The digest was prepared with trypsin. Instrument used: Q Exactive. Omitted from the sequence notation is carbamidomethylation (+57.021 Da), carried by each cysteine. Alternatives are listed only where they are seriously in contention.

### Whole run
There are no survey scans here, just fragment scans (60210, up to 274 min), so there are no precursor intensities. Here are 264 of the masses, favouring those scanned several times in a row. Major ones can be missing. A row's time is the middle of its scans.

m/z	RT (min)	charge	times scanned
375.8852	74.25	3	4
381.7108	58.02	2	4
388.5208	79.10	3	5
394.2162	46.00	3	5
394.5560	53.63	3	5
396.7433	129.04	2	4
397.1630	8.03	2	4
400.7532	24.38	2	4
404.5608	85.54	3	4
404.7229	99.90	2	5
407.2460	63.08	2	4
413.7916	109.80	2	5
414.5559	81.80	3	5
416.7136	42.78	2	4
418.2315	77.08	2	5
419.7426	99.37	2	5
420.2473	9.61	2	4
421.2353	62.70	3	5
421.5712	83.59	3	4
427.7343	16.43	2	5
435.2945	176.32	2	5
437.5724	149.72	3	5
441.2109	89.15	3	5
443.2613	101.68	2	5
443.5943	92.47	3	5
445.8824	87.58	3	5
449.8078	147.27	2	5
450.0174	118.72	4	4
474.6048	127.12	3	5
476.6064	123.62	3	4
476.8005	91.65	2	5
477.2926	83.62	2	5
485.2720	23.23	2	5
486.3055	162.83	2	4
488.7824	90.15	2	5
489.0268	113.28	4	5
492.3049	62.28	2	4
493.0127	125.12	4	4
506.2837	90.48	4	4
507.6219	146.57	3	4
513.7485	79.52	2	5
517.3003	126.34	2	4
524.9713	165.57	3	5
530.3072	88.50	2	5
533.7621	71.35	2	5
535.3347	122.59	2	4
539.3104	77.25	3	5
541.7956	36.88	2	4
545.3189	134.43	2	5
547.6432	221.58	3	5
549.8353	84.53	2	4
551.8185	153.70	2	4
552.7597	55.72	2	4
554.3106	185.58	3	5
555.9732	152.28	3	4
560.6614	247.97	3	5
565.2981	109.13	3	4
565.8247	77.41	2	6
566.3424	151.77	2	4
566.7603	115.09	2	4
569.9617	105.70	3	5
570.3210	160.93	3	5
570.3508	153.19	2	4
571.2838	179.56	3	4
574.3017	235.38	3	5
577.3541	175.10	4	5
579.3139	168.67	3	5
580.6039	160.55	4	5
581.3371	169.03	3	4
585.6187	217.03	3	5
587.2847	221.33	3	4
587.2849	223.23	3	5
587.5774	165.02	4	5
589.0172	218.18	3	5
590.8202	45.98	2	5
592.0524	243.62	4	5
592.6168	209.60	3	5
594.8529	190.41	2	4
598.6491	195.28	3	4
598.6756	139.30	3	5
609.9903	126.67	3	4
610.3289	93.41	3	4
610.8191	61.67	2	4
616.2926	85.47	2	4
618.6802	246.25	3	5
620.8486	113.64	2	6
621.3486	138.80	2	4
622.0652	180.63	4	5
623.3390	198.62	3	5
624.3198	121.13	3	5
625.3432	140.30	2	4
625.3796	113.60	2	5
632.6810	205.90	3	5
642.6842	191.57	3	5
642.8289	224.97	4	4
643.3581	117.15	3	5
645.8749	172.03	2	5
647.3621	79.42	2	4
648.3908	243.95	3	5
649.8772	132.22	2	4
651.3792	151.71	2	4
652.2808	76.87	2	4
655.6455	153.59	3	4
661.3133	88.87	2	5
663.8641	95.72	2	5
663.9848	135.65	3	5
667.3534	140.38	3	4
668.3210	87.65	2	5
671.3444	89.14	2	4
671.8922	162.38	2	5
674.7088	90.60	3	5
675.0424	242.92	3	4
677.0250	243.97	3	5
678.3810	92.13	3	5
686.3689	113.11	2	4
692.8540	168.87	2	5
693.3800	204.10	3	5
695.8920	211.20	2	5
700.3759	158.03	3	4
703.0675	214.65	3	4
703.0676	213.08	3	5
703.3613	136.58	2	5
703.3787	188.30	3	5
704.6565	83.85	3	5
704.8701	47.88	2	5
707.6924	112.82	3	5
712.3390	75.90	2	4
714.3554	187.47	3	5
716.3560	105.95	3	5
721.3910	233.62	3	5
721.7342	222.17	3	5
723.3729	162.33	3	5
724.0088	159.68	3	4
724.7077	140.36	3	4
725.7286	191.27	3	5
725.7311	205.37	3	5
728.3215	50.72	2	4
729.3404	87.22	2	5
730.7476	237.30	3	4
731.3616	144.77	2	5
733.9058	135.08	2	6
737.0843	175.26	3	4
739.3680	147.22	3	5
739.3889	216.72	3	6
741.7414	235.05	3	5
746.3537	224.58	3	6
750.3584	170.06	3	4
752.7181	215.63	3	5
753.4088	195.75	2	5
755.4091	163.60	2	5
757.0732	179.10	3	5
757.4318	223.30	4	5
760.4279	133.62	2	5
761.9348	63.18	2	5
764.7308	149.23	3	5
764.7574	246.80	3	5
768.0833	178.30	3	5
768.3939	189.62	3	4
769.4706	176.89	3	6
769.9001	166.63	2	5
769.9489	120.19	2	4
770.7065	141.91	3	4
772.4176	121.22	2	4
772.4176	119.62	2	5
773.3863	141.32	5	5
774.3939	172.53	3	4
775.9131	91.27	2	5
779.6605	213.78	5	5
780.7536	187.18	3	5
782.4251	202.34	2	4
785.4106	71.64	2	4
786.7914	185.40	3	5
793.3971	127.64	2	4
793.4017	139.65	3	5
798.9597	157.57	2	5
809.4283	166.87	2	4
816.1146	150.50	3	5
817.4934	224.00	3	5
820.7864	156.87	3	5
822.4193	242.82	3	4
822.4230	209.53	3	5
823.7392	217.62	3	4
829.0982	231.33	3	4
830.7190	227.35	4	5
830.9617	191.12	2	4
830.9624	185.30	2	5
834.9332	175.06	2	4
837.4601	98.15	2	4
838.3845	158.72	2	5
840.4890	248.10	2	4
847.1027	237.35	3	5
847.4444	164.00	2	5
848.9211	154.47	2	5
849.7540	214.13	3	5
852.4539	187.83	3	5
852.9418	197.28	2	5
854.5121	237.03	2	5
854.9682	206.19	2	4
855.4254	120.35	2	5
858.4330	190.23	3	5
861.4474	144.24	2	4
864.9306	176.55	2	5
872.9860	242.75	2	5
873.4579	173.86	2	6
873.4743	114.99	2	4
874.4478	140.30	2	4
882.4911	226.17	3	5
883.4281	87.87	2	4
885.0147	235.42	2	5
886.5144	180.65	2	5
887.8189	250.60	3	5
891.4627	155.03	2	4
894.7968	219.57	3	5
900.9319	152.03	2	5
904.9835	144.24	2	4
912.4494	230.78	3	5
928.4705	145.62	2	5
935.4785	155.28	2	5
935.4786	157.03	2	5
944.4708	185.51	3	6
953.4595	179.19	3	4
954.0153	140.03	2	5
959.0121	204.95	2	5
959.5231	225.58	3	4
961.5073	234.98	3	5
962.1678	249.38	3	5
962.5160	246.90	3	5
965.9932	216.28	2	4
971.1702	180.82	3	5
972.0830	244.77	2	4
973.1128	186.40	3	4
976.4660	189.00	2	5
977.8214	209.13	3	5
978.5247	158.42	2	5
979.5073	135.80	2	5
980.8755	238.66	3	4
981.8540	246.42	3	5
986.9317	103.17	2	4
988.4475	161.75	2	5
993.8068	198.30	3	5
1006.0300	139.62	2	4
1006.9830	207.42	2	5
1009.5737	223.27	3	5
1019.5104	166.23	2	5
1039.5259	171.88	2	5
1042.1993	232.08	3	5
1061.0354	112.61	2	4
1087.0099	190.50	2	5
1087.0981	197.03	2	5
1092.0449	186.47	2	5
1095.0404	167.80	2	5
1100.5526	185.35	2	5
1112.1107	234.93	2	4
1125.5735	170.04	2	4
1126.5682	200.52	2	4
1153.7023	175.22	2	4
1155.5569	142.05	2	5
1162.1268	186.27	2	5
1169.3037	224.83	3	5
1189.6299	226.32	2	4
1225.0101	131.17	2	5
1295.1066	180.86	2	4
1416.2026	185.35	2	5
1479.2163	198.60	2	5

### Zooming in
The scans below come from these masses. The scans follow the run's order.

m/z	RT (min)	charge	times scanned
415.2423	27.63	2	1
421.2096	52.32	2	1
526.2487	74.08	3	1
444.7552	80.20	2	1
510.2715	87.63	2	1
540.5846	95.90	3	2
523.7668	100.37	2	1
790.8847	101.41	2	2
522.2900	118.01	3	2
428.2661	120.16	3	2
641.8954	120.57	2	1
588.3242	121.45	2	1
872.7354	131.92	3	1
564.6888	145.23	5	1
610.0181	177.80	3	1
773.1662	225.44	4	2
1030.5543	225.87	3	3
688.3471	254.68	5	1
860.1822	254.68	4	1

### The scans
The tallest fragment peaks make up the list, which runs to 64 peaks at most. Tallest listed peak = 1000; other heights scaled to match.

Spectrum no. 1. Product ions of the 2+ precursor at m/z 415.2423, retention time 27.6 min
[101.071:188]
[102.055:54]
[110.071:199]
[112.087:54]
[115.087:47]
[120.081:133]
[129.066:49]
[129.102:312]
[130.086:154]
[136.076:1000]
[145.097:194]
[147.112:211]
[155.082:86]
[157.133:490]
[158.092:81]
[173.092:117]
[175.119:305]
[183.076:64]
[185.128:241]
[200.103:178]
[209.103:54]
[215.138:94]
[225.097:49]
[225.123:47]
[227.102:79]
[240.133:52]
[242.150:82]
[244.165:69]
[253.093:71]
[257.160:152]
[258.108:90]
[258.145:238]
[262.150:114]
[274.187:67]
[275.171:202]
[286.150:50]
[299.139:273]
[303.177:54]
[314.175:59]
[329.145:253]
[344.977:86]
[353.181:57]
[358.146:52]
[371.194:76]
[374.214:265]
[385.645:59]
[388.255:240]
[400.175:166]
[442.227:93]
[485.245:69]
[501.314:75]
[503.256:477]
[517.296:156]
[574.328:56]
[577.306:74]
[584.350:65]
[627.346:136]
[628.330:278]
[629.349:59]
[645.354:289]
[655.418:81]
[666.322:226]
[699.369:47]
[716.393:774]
Assignment: IAQEIQK (confidence 0.98)
Identified fragments:
- 147.112: y1
- 275.171: y2
- 388.255: y3
- 517.296: y4
- 645.354: y5
- 716.393: y6
- 185.128: b2
- 442.227: b4
- 129.102: y1-H2O
- 130.086: y1-NH3
- 257.160: y2-H2O
- 258.145: y2-NH3
- 627.346: y5-H2O
- 628.330: y5-NH3
- 314.175: y5-H2O++
- 699.369: y6-NH3
- 157.133: a2
- 329.145: int. AQE
- 353.181: int. QEI-H2O
- 371.194: int. QEI
- 101.071: immonium Q
- 102.055: immonium E

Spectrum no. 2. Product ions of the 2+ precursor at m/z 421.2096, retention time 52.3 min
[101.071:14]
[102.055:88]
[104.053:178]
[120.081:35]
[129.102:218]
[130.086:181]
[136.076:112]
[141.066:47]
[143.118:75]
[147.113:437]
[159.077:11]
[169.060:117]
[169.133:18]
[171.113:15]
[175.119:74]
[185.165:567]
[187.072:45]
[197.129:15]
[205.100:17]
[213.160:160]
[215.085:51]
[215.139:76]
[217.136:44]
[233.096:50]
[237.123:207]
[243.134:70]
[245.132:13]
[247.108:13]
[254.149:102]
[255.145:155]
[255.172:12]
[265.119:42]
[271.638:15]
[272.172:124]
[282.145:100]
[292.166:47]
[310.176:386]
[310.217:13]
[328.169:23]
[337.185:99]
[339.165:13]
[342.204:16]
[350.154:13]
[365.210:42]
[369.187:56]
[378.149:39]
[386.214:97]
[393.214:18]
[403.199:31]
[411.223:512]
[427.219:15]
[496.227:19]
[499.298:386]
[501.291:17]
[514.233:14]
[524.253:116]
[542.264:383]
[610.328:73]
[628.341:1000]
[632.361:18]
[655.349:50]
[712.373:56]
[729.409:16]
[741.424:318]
Assignment: EGLMTYK (confidence 0.99)
Identified fragments:
- 147.113: y1
- 310.176: y2
- 411.223: y3
- 542.264: y4
- 271.638: y4++
- 655.349: y5
- 712.373: y6
- 187.072: b2
- 129.102: y1-H2O
- 130.086: y1-NH3
- 292.166: y2-H2O
- 393.214: y3-H2O
- 524.253: y4-H2O
- 169.060: b2-H2O
- 282.145: b3-H2O
- 514.233: b5-H2O
- 102.055: a1
- 159.077: a2
- 403.199: int. GLMT
- 104.053: immonium M
- 136.076: immonium Y
Further peaks fit a co-eluting peptide: VLEINPR, 2+, precursor 420.75. Ions: y1 175.119, b2 213.160, y2 272.172, b3 342.204, y3 386.214, y4 499.298, y5 628.341, y6 741.424

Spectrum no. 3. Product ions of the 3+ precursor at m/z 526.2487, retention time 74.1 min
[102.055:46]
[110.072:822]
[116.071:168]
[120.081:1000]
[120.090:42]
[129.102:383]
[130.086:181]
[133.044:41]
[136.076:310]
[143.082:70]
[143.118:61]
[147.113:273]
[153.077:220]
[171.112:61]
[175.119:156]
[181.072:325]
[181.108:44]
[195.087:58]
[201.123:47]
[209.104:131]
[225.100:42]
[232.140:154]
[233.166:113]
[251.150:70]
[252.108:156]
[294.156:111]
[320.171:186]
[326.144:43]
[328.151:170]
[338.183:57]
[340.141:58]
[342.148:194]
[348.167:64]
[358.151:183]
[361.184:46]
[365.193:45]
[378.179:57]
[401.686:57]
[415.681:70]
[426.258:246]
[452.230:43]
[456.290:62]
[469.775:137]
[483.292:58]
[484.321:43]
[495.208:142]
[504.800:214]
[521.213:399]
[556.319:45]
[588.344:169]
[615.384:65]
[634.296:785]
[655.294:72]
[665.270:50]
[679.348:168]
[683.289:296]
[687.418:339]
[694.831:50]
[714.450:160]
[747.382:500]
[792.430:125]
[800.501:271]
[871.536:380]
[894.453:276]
Assignment: STHGYHFILCEGR (confidence 0.99)
Identified fragments:
- 175.119: y1
- 232.140: y2
- 361.184: y3
- 521.213: y4
- 634.296: y5
- 747.382: y6
- 894.453: y7
- 694.831: y11++
- 326.144: b3
- 683.289: b6
- 342.148: b6++
- 415.681: b7++
- 252.108: y4-H2O++
- 365.193: y6-H2O++
- 665.270: b6-H2O
- 655.294: a6
- 195.087: int. HG
- 358.151: int. HGY
- 495.208: int. HGYH
- 102.055: immonium E
- 110.072: immonium H
- 120.081: immonium F
- 133.044: immonium C(cam)
- 136.076: immonium Y

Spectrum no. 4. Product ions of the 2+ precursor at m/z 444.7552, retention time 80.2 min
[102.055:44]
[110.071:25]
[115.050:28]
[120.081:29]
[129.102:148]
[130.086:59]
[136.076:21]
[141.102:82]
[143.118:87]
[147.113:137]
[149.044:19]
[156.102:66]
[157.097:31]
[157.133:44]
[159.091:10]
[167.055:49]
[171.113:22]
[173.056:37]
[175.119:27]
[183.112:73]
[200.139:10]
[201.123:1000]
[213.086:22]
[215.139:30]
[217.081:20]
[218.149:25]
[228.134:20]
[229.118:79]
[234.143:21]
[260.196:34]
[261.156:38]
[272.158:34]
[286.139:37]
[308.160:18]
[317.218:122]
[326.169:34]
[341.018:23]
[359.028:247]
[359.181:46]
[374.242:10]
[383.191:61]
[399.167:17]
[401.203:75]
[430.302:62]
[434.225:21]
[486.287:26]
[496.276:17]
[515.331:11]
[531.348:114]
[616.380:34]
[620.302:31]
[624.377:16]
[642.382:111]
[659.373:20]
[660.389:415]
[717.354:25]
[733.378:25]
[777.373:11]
Assignment: DIETLGIK (confidence 0.98)
Identified fragments:
- 147.113: y1
- 260.196: y2
- 317.218: y3
- 430.302: y4
- 531.348: y5
- 660.389: y6
- 229.118: b2
- 129.102: y1-H2O
- 130.086: y1-NH3
- 642.382: y6-H2O
- 201.123: a2
- 143.118: int. LG-CO
- 171.113: int. LG
- 215.139: int. TL
- 272.158: int. TLG
- 401.203: int. ETLG
- 102.055: immonium E

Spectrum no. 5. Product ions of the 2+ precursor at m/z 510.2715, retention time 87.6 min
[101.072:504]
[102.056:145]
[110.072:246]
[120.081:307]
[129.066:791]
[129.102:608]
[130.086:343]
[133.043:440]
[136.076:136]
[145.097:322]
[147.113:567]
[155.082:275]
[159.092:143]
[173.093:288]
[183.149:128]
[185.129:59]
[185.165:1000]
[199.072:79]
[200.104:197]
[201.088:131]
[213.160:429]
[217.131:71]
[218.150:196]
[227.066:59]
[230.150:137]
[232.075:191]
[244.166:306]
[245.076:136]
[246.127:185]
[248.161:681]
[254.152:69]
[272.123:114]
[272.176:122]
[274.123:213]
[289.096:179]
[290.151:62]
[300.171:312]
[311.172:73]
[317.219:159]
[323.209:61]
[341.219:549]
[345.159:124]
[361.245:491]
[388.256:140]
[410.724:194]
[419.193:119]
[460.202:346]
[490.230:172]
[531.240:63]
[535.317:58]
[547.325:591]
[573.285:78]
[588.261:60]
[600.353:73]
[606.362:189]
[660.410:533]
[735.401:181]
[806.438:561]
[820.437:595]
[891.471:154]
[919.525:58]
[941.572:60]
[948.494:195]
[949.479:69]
Assignment: AGACLWITK (confidence 0.99)
Identified fragments:
- 147.113: y1
- 248.161: y2
- 361.245: y3
- 547.325: y4
- 660.410: y5
- 820.437: y6
- 410.724: y6++
- 891.471: y7
- 948.494: y8
- 129.066: b2
- 200.104: b3
- 129.102: y1-H2O
- 130.086: y1-NH3
- 230.150: y2-H2O
- 101.072: a2
- 289.096: int. GAC
- 345.159: int. ACL
- 460.202: int. CLW
- 531.240: int. ACLW
- 573.285: int. CLWI
- 133.043: immonium C(cam)
- 159.092: immonium W

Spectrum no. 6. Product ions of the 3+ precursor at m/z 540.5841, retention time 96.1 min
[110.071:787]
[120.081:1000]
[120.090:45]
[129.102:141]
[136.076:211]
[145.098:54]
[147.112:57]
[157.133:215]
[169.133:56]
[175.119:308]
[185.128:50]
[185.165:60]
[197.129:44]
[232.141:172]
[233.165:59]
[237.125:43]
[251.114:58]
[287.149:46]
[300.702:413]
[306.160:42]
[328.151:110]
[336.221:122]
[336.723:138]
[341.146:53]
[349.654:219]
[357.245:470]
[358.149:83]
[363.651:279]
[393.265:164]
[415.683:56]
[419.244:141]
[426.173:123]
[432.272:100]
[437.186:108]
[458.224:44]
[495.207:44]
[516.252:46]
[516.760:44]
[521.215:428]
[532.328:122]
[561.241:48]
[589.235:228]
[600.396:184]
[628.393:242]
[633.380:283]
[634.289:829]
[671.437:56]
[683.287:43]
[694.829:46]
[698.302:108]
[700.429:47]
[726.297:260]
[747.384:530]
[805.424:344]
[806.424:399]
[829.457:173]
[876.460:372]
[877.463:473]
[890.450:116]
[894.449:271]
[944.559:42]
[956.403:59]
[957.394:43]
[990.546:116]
Relative to scan 3, the neutral mass is about 43.01 Da heavier. Recurring here: that scan's y1, y2, y4, y6, y7 and y11++. Shifted by that mass, divided by the ion's charge: that scan's b6 to 726.297, b6++ to 363.651, b7++ to 437.186.
Assignment: [Carbamyl]-STHGYHFILCEGR (confidence 0.80)
Identified fragments:
- 175.119: y1
- 232.141: y2
- 521.215: y4
- 747.384: y6
- 894.449: y7
- 516.252: y8++
- 694.829: y11++
- 426.173: b4
- 589.235: b5
- 726.297: b6
- 363.651: b6++
- 437.186: b7++
- 561.241: a5
- 698.302: a6
- 358.149: int. HGY
- 495.207: int. HGYH
- 110.071: immonium H
- 120.081: immonium F
- 136.076: immonium Y

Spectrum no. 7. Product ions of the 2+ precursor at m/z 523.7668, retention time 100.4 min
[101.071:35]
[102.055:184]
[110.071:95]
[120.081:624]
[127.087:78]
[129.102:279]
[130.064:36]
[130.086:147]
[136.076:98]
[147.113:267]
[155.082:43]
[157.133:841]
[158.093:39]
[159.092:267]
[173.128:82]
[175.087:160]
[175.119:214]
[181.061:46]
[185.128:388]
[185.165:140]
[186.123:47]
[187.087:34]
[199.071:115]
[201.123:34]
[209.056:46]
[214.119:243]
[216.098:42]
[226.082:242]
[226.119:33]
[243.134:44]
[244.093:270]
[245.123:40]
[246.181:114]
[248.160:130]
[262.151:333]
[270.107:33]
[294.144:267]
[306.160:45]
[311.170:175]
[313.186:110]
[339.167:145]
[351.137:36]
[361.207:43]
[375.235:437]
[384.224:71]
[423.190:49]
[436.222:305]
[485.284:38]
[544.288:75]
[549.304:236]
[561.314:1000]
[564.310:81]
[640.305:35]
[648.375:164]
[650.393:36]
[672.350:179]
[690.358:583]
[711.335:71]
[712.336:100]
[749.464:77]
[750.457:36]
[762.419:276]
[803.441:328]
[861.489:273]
Assignment: ENLEWLSR (confidence 0.99)
Identified fragments:
- 175.119: y1
- 262.151: y2
- 375.235: y3
- 561.314: y4
- 690.358: y5
- 803.441: y6
- 244.093: b2
- 158.093: y1-NH3
- 245.123: y2-NH3
- 544.288: y4-NH3
- 672.350: y5-H2O
- 226.082: b2-H2O
- 339.167: b3-H2O
- 102.055: a1
- 216.098: a2
- 159.092: immonium W

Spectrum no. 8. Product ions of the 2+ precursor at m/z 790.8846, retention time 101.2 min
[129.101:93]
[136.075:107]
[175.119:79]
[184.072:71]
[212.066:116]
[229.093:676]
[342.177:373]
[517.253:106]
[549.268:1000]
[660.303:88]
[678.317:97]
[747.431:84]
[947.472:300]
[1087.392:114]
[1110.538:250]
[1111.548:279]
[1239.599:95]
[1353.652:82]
Assignment: NNLEYGVIEPAM[Oxidation]SK (confidence 0.90)
Identified fragments:
- 549.268: y5
- 678.317: y6
- 947.472: y9
- 1110.538: y10
- 1239.599: y11
- 229.093: b2
- 342.177: b3
- 129.101: y1-H2O
- 660.303: y6-H2O
- 212.066: b2-NH3
- 1111.548: b10-H2O
- 136.075: immonium Y

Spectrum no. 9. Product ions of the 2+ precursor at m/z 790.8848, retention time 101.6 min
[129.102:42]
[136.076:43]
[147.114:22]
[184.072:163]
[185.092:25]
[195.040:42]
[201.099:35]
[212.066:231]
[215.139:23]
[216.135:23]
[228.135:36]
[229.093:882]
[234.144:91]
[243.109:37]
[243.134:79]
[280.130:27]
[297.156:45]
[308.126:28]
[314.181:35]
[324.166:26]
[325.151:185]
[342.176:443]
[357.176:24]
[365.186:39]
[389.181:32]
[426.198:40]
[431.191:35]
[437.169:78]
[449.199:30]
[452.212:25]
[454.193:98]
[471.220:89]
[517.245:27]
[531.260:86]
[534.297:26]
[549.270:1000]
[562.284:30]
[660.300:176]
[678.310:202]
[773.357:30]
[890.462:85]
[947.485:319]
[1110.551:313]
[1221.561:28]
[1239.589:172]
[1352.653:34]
The same precursor as scan 8 and at about the same time. Recurring here: that scan's b2, b3, y5, y6, y9, y10 and y11.
Assignment: NNLEYGVIEPAM[Oxidation]SK (confidence 0.98)
Identified fragments:
- 147.114: y1
- 234.144: y2
- 452.212: y4
- 549.270: y5
- 678.310: y6
- 890.462: y8
- 947.485: y9
- 1110.551: y10
- 1239.589: y11
- 229.093: b2
- 342.176: b3
- 471.220: b4
- 129.102: y1-H2O
- 216.135: y2-H2O
- 531.260: y5-H2O
- 660.300: y6-H2O
- 212.066: b2-NH3
- 324.166: b3-H2O
- 325.151: b3-NH3
- 454.193: b4-NH3
- 201.099: a2
- 314.181: a3
- 215.139: int. LE-CO
- 228.135: int. NL
- 243.134: int. LE
- 357.176: int. NLE
- 449.199: int. EYGV
- 136.076: immonium Y

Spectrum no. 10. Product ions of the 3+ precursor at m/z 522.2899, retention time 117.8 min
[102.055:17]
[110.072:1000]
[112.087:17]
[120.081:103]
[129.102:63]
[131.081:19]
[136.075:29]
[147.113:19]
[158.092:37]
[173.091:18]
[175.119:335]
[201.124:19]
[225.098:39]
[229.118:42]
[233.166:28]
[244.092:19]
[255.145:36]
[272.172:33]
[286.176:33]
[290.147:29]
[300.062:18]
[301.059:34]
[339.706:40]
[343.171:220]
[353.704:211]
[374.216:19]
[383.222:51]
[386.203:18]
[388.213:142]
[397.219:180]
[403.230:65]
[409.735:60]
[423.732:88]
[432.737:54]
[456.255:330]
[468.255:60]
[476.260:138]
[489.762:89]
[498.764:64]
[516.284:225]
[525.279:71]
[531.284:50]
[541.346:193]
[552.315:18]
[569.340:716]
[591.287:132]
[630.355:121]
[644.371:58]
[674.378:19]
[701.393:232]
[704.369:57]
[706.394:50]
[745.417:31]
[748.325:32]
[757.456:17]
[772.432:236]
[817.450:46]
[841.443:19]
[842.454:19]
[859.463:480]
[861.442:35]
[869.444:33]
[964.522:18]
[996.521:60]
Assignment: no reliable match

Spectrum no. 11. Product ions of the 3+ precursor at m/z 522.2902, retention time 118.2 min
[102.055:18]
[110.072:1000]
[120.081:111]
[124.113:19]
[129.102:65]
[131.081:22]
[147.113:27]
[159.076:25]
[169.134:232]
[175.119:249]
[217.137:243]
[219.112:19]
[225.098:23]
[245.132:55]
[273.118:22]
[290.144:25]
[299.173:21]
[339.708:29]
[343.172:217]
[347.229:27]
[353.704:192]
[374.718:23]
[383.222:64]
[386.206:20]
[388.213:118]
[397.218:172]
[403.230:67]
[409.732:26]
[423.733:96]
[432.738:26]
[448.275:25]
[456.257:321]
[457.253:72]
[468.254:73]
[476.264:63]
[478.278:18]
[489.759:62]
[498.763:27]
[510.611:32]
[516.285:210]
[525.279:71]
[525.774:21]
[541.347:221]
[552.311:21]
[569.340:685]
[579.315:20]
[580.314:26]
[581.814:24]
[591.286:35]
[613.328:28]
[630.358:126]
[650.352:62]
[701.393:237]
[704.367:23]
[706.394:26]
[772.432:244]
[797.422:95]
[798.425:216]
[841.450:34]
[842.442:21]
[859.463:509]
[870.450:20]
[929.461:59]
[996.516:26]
Assignment: no reliable match

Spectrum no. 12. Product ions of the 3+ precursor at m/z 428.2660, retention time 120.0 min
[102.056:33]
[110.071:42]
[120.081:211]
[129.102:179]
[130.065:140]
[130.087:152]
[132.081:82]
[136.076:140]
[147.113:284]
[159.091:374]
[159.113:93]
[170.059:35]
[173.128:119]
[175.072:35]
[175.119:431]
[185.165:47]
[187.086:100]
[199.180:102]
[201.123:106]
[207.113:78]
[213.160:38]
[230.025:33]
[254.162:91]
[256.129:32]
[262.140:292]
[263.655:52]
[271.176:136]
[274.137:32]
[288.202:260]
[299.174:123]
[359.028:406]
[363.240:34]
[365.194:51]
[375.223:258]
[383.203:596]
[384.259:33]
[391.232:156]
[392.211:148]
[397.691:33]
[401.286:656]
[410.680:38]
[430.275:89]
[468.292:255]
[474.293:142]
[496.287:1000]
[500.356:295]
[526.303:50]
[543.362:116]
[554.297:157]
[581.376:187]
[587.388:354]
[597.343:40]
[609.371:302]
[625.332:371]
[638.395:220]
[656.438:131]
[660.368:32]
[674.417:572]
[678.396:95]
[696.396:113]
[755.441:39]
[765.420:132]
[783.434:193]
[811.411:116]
Assignment: RPELLSSVLLR (confidence 0.99)
Identified fragments:
- 175.119: y1
- 288.202: y2
- 401.286: y3
- 500.356: y4
- 587.388: y5
- 674.417: y6
- 254.162: b2
- 383.203: b3
- 496.287: b4
- 609.371: b5
- 696.396: b6
- 783.434: b7
- 271.176: y2-NH3
- 384.259: y3-NH3
- 365.194: b3-H2O
- 678.396: b6-H2O
- 765.420: b7-H2O
- 468.292: a4
- 581.376: a5
- 755.441: a7
- 173.128: int. LS-CO
- 175.072: int. SS
- 185.165: int. VL-CO
- 201.123: int. LS
- 213.160: int. VL
- 256.129: int. SSV-H2O
- 274.137: int. SSV
- 102.056: immonium E

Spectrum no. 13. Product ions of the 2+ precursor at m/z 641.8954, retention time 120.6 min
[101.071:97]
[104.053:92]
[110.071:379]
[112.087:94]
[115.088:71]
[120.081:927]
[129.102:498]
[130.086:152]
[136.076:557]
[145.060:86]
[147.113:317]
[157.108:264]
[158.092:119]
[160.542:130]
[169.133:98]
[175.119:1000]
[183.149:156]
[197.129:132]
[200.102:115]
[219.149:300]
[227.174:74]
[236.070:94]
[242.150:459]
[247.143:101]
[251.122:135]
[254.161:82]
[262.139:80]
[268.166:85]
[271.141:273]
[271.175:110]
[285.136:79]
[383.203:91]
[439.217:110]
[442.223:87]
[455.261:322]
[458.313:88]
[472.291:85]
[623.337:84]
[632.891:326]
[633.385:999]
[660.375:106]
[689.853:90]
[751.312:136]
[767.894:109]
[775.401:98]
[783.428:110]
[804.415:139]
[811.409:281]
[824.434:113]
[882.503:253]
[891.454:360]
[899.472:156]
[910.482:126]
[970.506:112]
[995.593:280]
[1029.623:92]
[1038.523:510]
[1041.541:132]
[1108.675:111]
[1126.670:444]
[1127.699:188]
The same neutral mass as scan 12, at another charge. Recurring here: that scan's b2, b3, b7 and y1.
Assignment: RPELLSSVLLR (confidence 0.99)
Identified fragments:
- 175.119: y1
- 1029.623: y9
- 1126.670: y10
- 254.161: b2
- 383.203: b3
- 783.428: b7
- 882.503: b8
- 995.593: b9
- 1108.675: b10
- 157.108: y1-H2O
- 158.092: y1-NH3
- 271.175: y2-NH3
- 632.891: precursor-H2O++
- 633.385: precursor-NH3++
- 112.087: immonium R-NH3

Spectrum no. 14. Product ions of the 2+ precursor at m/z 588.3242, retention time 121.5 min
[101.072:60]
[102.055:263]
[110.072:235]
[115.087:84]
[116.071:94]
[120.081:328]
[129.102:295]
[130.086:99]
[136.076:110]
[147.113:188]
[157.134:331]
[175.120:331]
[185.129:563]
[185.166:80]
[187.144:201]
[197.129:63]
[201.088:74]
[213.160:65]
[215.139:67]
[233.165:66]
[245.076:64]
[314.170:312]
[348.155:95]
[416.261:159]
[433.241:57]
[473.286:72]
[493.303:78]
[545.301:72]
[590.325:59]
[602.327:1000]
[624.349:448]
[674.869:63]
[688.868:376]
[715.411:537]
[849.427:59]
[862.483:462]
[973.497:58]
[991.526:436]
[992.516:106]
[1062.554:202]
Assignment: LAEFLGELQR (confidence 0.99)
Identified fragments:
- 175.120: y1
- 416.261: y3
- 545.301: y4
- 602.327: y5
- 715.411: y6
- 862.483: y7
- 991.526: y8
- 1062.554: y9
- 185.129: b2
- 314.170: b3
- 973.497: y8-H2O
- 157.134: a2
- 201.088: int. AE
- 348.155: int. AEF
- 101.072: immonium Q
- 102.055: immonium E
- 120.081: immonium F

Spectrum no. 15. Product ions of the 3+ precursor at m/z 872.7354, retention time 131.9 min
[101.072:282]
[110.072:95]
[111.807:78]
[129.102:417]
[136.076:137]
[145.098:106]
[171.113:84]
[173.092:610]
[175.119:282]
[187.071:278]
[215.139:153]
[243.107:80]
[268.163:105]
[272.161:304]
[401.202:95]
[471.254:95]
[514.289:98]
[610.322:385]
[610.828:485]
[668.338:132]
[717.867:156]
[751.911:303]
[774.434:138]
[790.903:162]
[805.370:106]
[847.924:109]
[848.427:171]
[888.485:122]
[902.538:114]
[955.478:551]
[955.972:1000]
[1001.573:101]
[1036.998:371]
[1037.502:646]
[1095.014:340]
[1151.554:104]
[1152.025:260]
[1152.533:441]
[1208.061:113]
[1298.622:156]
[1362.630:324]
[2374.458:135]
Assignment: GEQNDYSQNFVDTGMRPQNFIR (confidence 0.90)
Identified fragments:
- 175.119: y1
- 774.434: y6
- 610.322: y10++
- 790.903: y13++
- 847.924: y14++
- 955.478: y16++
- 1036.998: y17++
- 187.071: b2
- 101.072: immonium Q
- 136.076: immonium Y
- 610.828: y10++ isotope
- 848.427: y14++ isotope
- 955.972: y16++ isotope
- 1037.502: y17++ isotope

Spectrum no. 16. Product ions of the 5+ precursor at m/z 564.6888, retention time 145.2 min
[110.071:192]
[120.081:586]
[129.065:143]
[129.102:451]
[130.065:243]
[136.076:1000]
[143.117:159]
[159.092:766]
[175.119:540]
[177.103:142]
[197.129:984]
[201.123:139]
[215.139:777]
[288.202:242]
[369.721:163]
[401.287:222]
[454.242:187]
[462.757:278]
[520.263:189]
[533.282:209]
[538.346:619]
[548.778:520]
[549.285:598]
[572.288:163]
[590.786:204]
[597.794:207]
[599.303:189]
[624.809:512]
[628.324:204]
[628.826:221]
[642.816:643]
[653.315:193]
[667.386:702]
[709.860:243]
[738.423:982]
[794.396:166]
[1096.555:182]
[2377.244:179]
Assignment: EITDLAHKHDIYVSTGDWAEHLLR (confidence 0.99)
Identified fragments:
- 175.119: y1
- 288.202: y2
- 401.287: y3
- 538.346: y4
- 667.386: y5
- 738.423: y6
- 369.721: y6++
- 462.757: y7++
- 520.263: y8++
- 1096.555: y9
- 548.778: y9++
- 599.303: y10++
- 642.816: y11++
- 572.288: b5
- 454.242: y7-NH3++
- 590.786: y10-NH3++
- 628.324: b11-H2O++
- 709.860: b12-H2O++
- 215.139: a2
- 110.071: immonium H
- 136.076: immonium Y
- 159.092: immonium W
- 549.285: y9++ isotope
- 628.826: b11-H2O++ isotope

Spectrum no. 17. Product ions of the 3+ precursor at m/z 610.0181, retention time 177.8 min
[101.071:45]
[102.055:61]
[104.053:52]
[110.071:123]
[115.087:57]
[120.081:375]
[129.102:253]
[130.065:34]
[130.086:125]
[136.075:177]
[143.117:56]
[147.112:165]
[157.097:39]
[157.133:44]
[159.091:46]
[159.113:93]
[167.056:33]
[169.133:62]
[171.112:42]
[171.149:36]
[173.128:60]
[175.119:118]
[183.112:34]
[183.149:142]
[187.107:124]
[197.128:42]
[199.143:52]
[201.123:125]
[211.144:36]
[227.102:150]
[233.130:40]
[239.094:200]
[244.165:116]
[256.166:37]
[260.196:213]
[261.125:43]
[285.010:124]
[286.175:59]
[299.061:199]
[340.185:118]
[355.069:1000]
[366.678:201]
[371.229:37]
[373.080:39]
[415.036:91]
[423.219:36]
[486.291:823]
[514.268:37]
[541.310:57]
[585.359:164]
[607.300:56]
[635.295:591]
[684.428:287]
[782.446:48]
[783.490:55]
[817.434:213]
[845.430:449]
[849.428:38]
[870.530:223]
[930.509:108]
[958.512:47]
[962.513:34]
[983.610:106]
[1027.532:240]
Assignment: YRPSMPILSVVVPELK (confidence 0.99)
Identified fragments:
- 147.112: y1
- 260.196: y2
- 486.291: y4
- 585.359: y5
- 684.428: y6
- 783.490: y7
- 870.530: y8
- 983.610: y9
- 635.295: b5
- 366.678: b6++
- 845.430: b7
- 423.219: b7++
- 958.512: b8
- 129.102: y1-H2O
- 130.086: y1-NH3
- 371.229: y3-H2O
- 1027.532: b9-H2O
- 514.268: b9-H2O++
- 607.300: a5
- 817.434: a7
- 159.113: int. SV-CO
- 169.133: int. VP-CO
- 171.149: int. VV-CO
- 173.128: int. LS-CO
- 183.112: int. LS-H2O
- 183.149: int. PI-CO
- 187.107: int. SV
- 197.128: int. VP
- 199.143: int. VV
- 201.123: int. LS
- 211.144: int. PI
- 227.102: int. PE
- 286.175: int. SVV
- 340.185: int. PEL
- 102.055: immonium E
- 104.053: immonium M
- 136.075: immonium Y

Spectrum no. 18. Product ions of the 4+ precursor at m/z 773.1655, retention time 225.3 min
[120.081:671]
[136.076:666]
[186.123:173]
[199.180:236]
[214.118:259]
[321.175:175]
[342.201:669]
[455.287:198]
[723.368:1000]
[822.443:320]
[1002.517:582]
Assignment: ILDILEGKPDLIIGNYTDGNLVASLMSSK (confidence 0.60)
Identified fragments:
- 321.175: y3
- 723.368: y7
- 822.443: y8
- 342.201: b3
- 455.287: b4
- 199.180: a2
- 186.123: int. GK
- 136.076: immonium Y

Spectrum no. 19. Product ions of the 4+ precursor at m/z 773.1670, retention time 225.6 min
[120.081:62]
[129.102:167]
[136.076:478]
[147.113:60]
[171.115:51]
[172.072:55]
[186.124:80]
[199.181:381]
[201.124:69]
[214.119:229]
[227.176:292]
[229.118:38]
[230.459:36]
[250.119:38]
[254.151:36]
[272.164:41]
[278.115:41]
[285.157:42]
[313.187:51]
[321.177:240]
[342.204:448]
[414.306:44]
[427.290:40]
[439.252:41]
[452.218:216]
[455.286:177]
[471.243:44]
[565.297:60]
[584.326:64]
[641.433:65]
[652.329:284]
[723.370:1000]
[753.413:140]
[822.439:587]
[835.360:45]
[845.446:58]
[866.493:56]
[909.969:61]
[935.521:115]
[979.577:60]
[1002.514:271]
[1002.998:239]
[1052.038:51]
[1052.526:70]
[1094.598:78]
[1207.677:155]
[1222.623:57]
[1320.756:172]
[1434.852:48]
Assignment: ILDILEGKPDLIIGNYTDGNLVASLMSSK (confidence 0.99)
Identified fragments:
- 147.113: y1
- 321.177: y3
- 452.218: y4
- 565.297: y5
- 652.329: y6
- 723.370: y7
- 822.439: y8
- 935.521: y9
- 227.176: b2
- 342.204: b3
- 455.286: b4
- 979.577: b9
- 1094.598: b10
- 1207.677: b11
- 1320.756: b12
- 129.102: y1-H2O
- 199.181: a2
- 427.290: a4
- 172.072: int. GN
- 186.124: int. GK
- 201.124: int. SL
- 229.118: int. LD
- 250.119: int. NY-CO
- 278.115: int. NY
- 285.157: int. IGN
- 439.252: int. PDLI
- 471.243: int. DILE
- 136.076: immonium Y

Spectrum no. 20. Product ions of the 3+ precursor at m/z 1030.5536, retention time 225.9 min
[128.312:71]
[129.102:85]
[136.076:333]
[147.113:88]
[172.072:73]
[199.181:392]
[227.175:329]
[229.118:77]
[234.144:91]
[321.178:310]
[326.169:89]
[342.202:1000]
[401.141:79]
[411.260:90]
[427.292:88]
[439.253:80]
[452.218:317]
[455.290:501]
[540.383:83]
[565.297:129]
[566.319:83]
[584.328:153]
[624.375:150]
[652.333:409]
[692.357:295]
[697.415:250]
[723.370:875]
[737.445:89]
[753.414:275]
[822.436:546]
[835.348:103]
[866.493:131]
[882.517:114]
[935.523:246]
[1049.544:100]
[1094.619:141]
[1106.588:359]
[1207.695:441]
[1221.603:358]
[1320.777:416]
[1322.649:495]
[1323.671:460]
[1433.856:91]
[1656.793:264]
Same neutral mass as scan 19, at another charge and at about the same time. Shared peaks include scan 19's y1, y3, y4, y5, y6, y7, y8 and y9.
Assignment: ILDILEGKPDLIIGNYTDGNLVASLMSSK (confidence 0.95)
Identified fragments:
- 147.113: y1
- 234.144: y2
- 321.178: y3
- 452.218: y4
- 565.297: y5
- 652.333: y6
- 723.370: y7
- 822.436: y8
- 935.523: y9
- 1106.588: y11
- 1221.603: y12
- 1322.649: y13
- 1656.793: y16
- 227.175: b2
- 342.202: b3
- 455.290: b4
- 697.415: b6
- 882.517: b8
- 1094.619: b10
- 1207.695: b11
- 1320.777: b12
- 1433.856: b13
- 129.102: y1-H2O
- 199.181: a2
- 427.292: a4
- 172.072: int. GN
- 229.118: int. LD
- 326.169: int. PDL
- 439.253: int. PDLI
- 136.076: immonium Y

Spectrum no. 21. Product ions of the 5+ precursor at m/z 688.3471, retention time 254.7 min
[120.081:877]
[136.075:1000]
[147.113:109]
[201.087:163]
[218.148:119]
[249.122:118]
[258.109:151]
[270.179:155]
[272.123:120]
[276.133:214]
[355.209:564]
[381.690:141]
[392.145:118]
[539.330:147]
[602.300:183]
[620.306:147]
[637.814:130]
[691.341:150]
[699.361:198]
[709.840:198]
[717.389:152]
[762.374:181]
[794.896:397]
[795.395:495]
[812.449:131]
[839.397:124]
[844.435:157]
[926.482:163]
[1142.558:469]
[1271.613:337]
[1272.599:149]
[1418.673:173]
Assignment: FQSSAVAALQEAAEAYLVGLFEDTNLCAIHAK (confidence 0.99)
Identified fragments:
- 147.113: y1
- 218.148: y2
- 355.209: y3
- 539.330: y5
- 699.361: y6
- 812.449: y7
- 926.482: y8
- 1142.558: y10
- 1271.613: y11
- 1418.673: y12
- 709.840: y12++
- 794.896: y14++
- 844.435: y15++
- 276.133: b2
- 620.306: b6
- 691.341: b7
- 762.374: b8
- 602.300: b6-H2O
- 201.087: int. EA
- 258.109: int. QE
- 270.179: int. LVG
- 272.123: int. EAA
- 392.145: int. FED
- 120.081: immonium F
- 136.075: immonium Y
- 795.395: y14++ isotope

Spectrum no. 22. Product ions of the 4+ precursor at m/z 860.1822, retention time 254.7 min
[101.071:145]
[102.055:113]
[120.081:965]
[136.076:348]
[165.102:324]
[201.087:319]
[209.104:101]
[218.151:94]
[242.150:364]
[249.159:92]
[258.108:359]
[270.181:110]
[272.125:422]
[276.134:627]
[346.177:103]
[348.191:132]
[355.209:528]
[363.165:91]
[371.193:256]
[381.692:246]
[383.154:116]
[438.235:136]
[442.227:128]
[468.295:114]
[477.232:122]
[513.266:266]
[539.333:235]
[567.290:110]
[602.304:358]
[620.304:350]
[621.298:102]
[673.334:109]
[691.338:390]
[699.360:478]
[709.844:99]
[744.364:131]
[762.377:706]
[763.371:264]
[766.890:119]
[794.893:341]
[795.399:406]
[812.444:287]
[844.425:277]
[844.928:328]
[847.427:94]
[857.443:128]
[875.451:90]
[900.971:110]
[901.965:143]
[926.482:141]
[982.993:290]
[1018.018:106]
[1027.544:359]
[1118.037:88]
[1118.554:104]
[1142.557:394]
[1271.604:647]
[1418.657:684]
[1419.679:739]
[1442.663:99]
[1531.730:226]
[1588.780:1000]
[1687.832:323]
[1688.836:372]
The same neutral mass as scan 21, in a different charge state and at about the same time. Recurring here: that scan's y7, y8, y10, y11, y12, y12++, y14++ and y15++.
Assignment: FQSSAVAALQEAAEAYLVGLFEDTNLCAIHAK (confidence 0.99)
Identified fragments:
- 218.151: y2
- 355.209: y3
- 468.295: y4
- 539.333: y5
- 699.360: y6
- 812.444: y7
- 926.482: y8
- 1027.544: y9
- 1142.557: y10
- 1271.604: y11
- 1418.657: y12
- 709.844: y12++
- 1531.730: y13
- 1588.780: y14
- 794.893: y14++
- 1687.832: y15
- 844.425: y15++
- 900.971: y16++
- 1018.018: y18++
- 1118.037: y20++
- 276.134: b2
- 363.165: b3
- 620.304: b6
- 691.338: b7
- 762.377: b8
- 875.451: b9
- 602.304: b6-H2O
- 673.334: b7-H2O
- 744.364: b8-H2O
- 857.443: b9-H2O
- 201.087: int. EA
- 209.104: int. HA
- 242.150: int. LQ
- 258.108: int. QE
- 270.181: int. LVG
- 272.125: int. EAA
- 348.191: int. AYL
- 371.193: int. LQE
- 442.227: int. ALQE
- 477.232: int. EAYL
- 101.071: immonium Q
- 102.055: immonium E
- 120.081: immonium F
- 136.076: immonium Y
- 795.399: y14++ isotope
- 844.928: y15++ isotope
- 1688.836: y15 isotope

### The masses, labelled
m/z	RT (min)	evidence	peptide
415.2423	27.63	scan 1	IAQEIQK
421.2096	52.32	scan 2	EGLMTYK
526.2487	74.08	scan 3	STHGYHFILCEGR
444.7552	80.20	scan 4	DIETLGIK
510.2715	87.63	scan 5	AGACLWITK
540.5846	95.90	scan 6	[Carbamyl]-STHGYHFILCEGR (uncertain)
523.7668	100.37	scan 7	ENLEWLSR
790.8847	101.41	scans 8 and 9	NNLEYGVIEPAM[Oxidation]SK
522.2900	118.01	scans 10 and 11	unlabelled
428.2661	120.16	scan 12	RPELLSSVLLR
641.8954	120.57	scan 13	RPELLSSVLLR
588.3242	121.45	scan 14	LAEFLGELQR
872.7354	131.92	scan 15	GEQNDYSQNFVDTGMRPQNFIR
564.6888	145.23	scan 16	EITDLAHKHDIYVSTGDWAEHLLR
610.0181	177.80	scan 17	YRPSMPILSVVVPELK
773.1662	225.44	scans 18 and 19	ILDILEGKPDLIIGNYTDGNLVASLMSSK
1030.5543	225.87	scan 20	ILDILEGKPDLIIGNYTDGNLVASLMSSK
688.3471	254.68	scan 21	FQSSAVAALQEAAEAYLVGLFEDTNLCAIHAK
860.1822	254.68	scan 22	FQSSAVAALQEAAEAYLVGLFEDTNLCAIHAK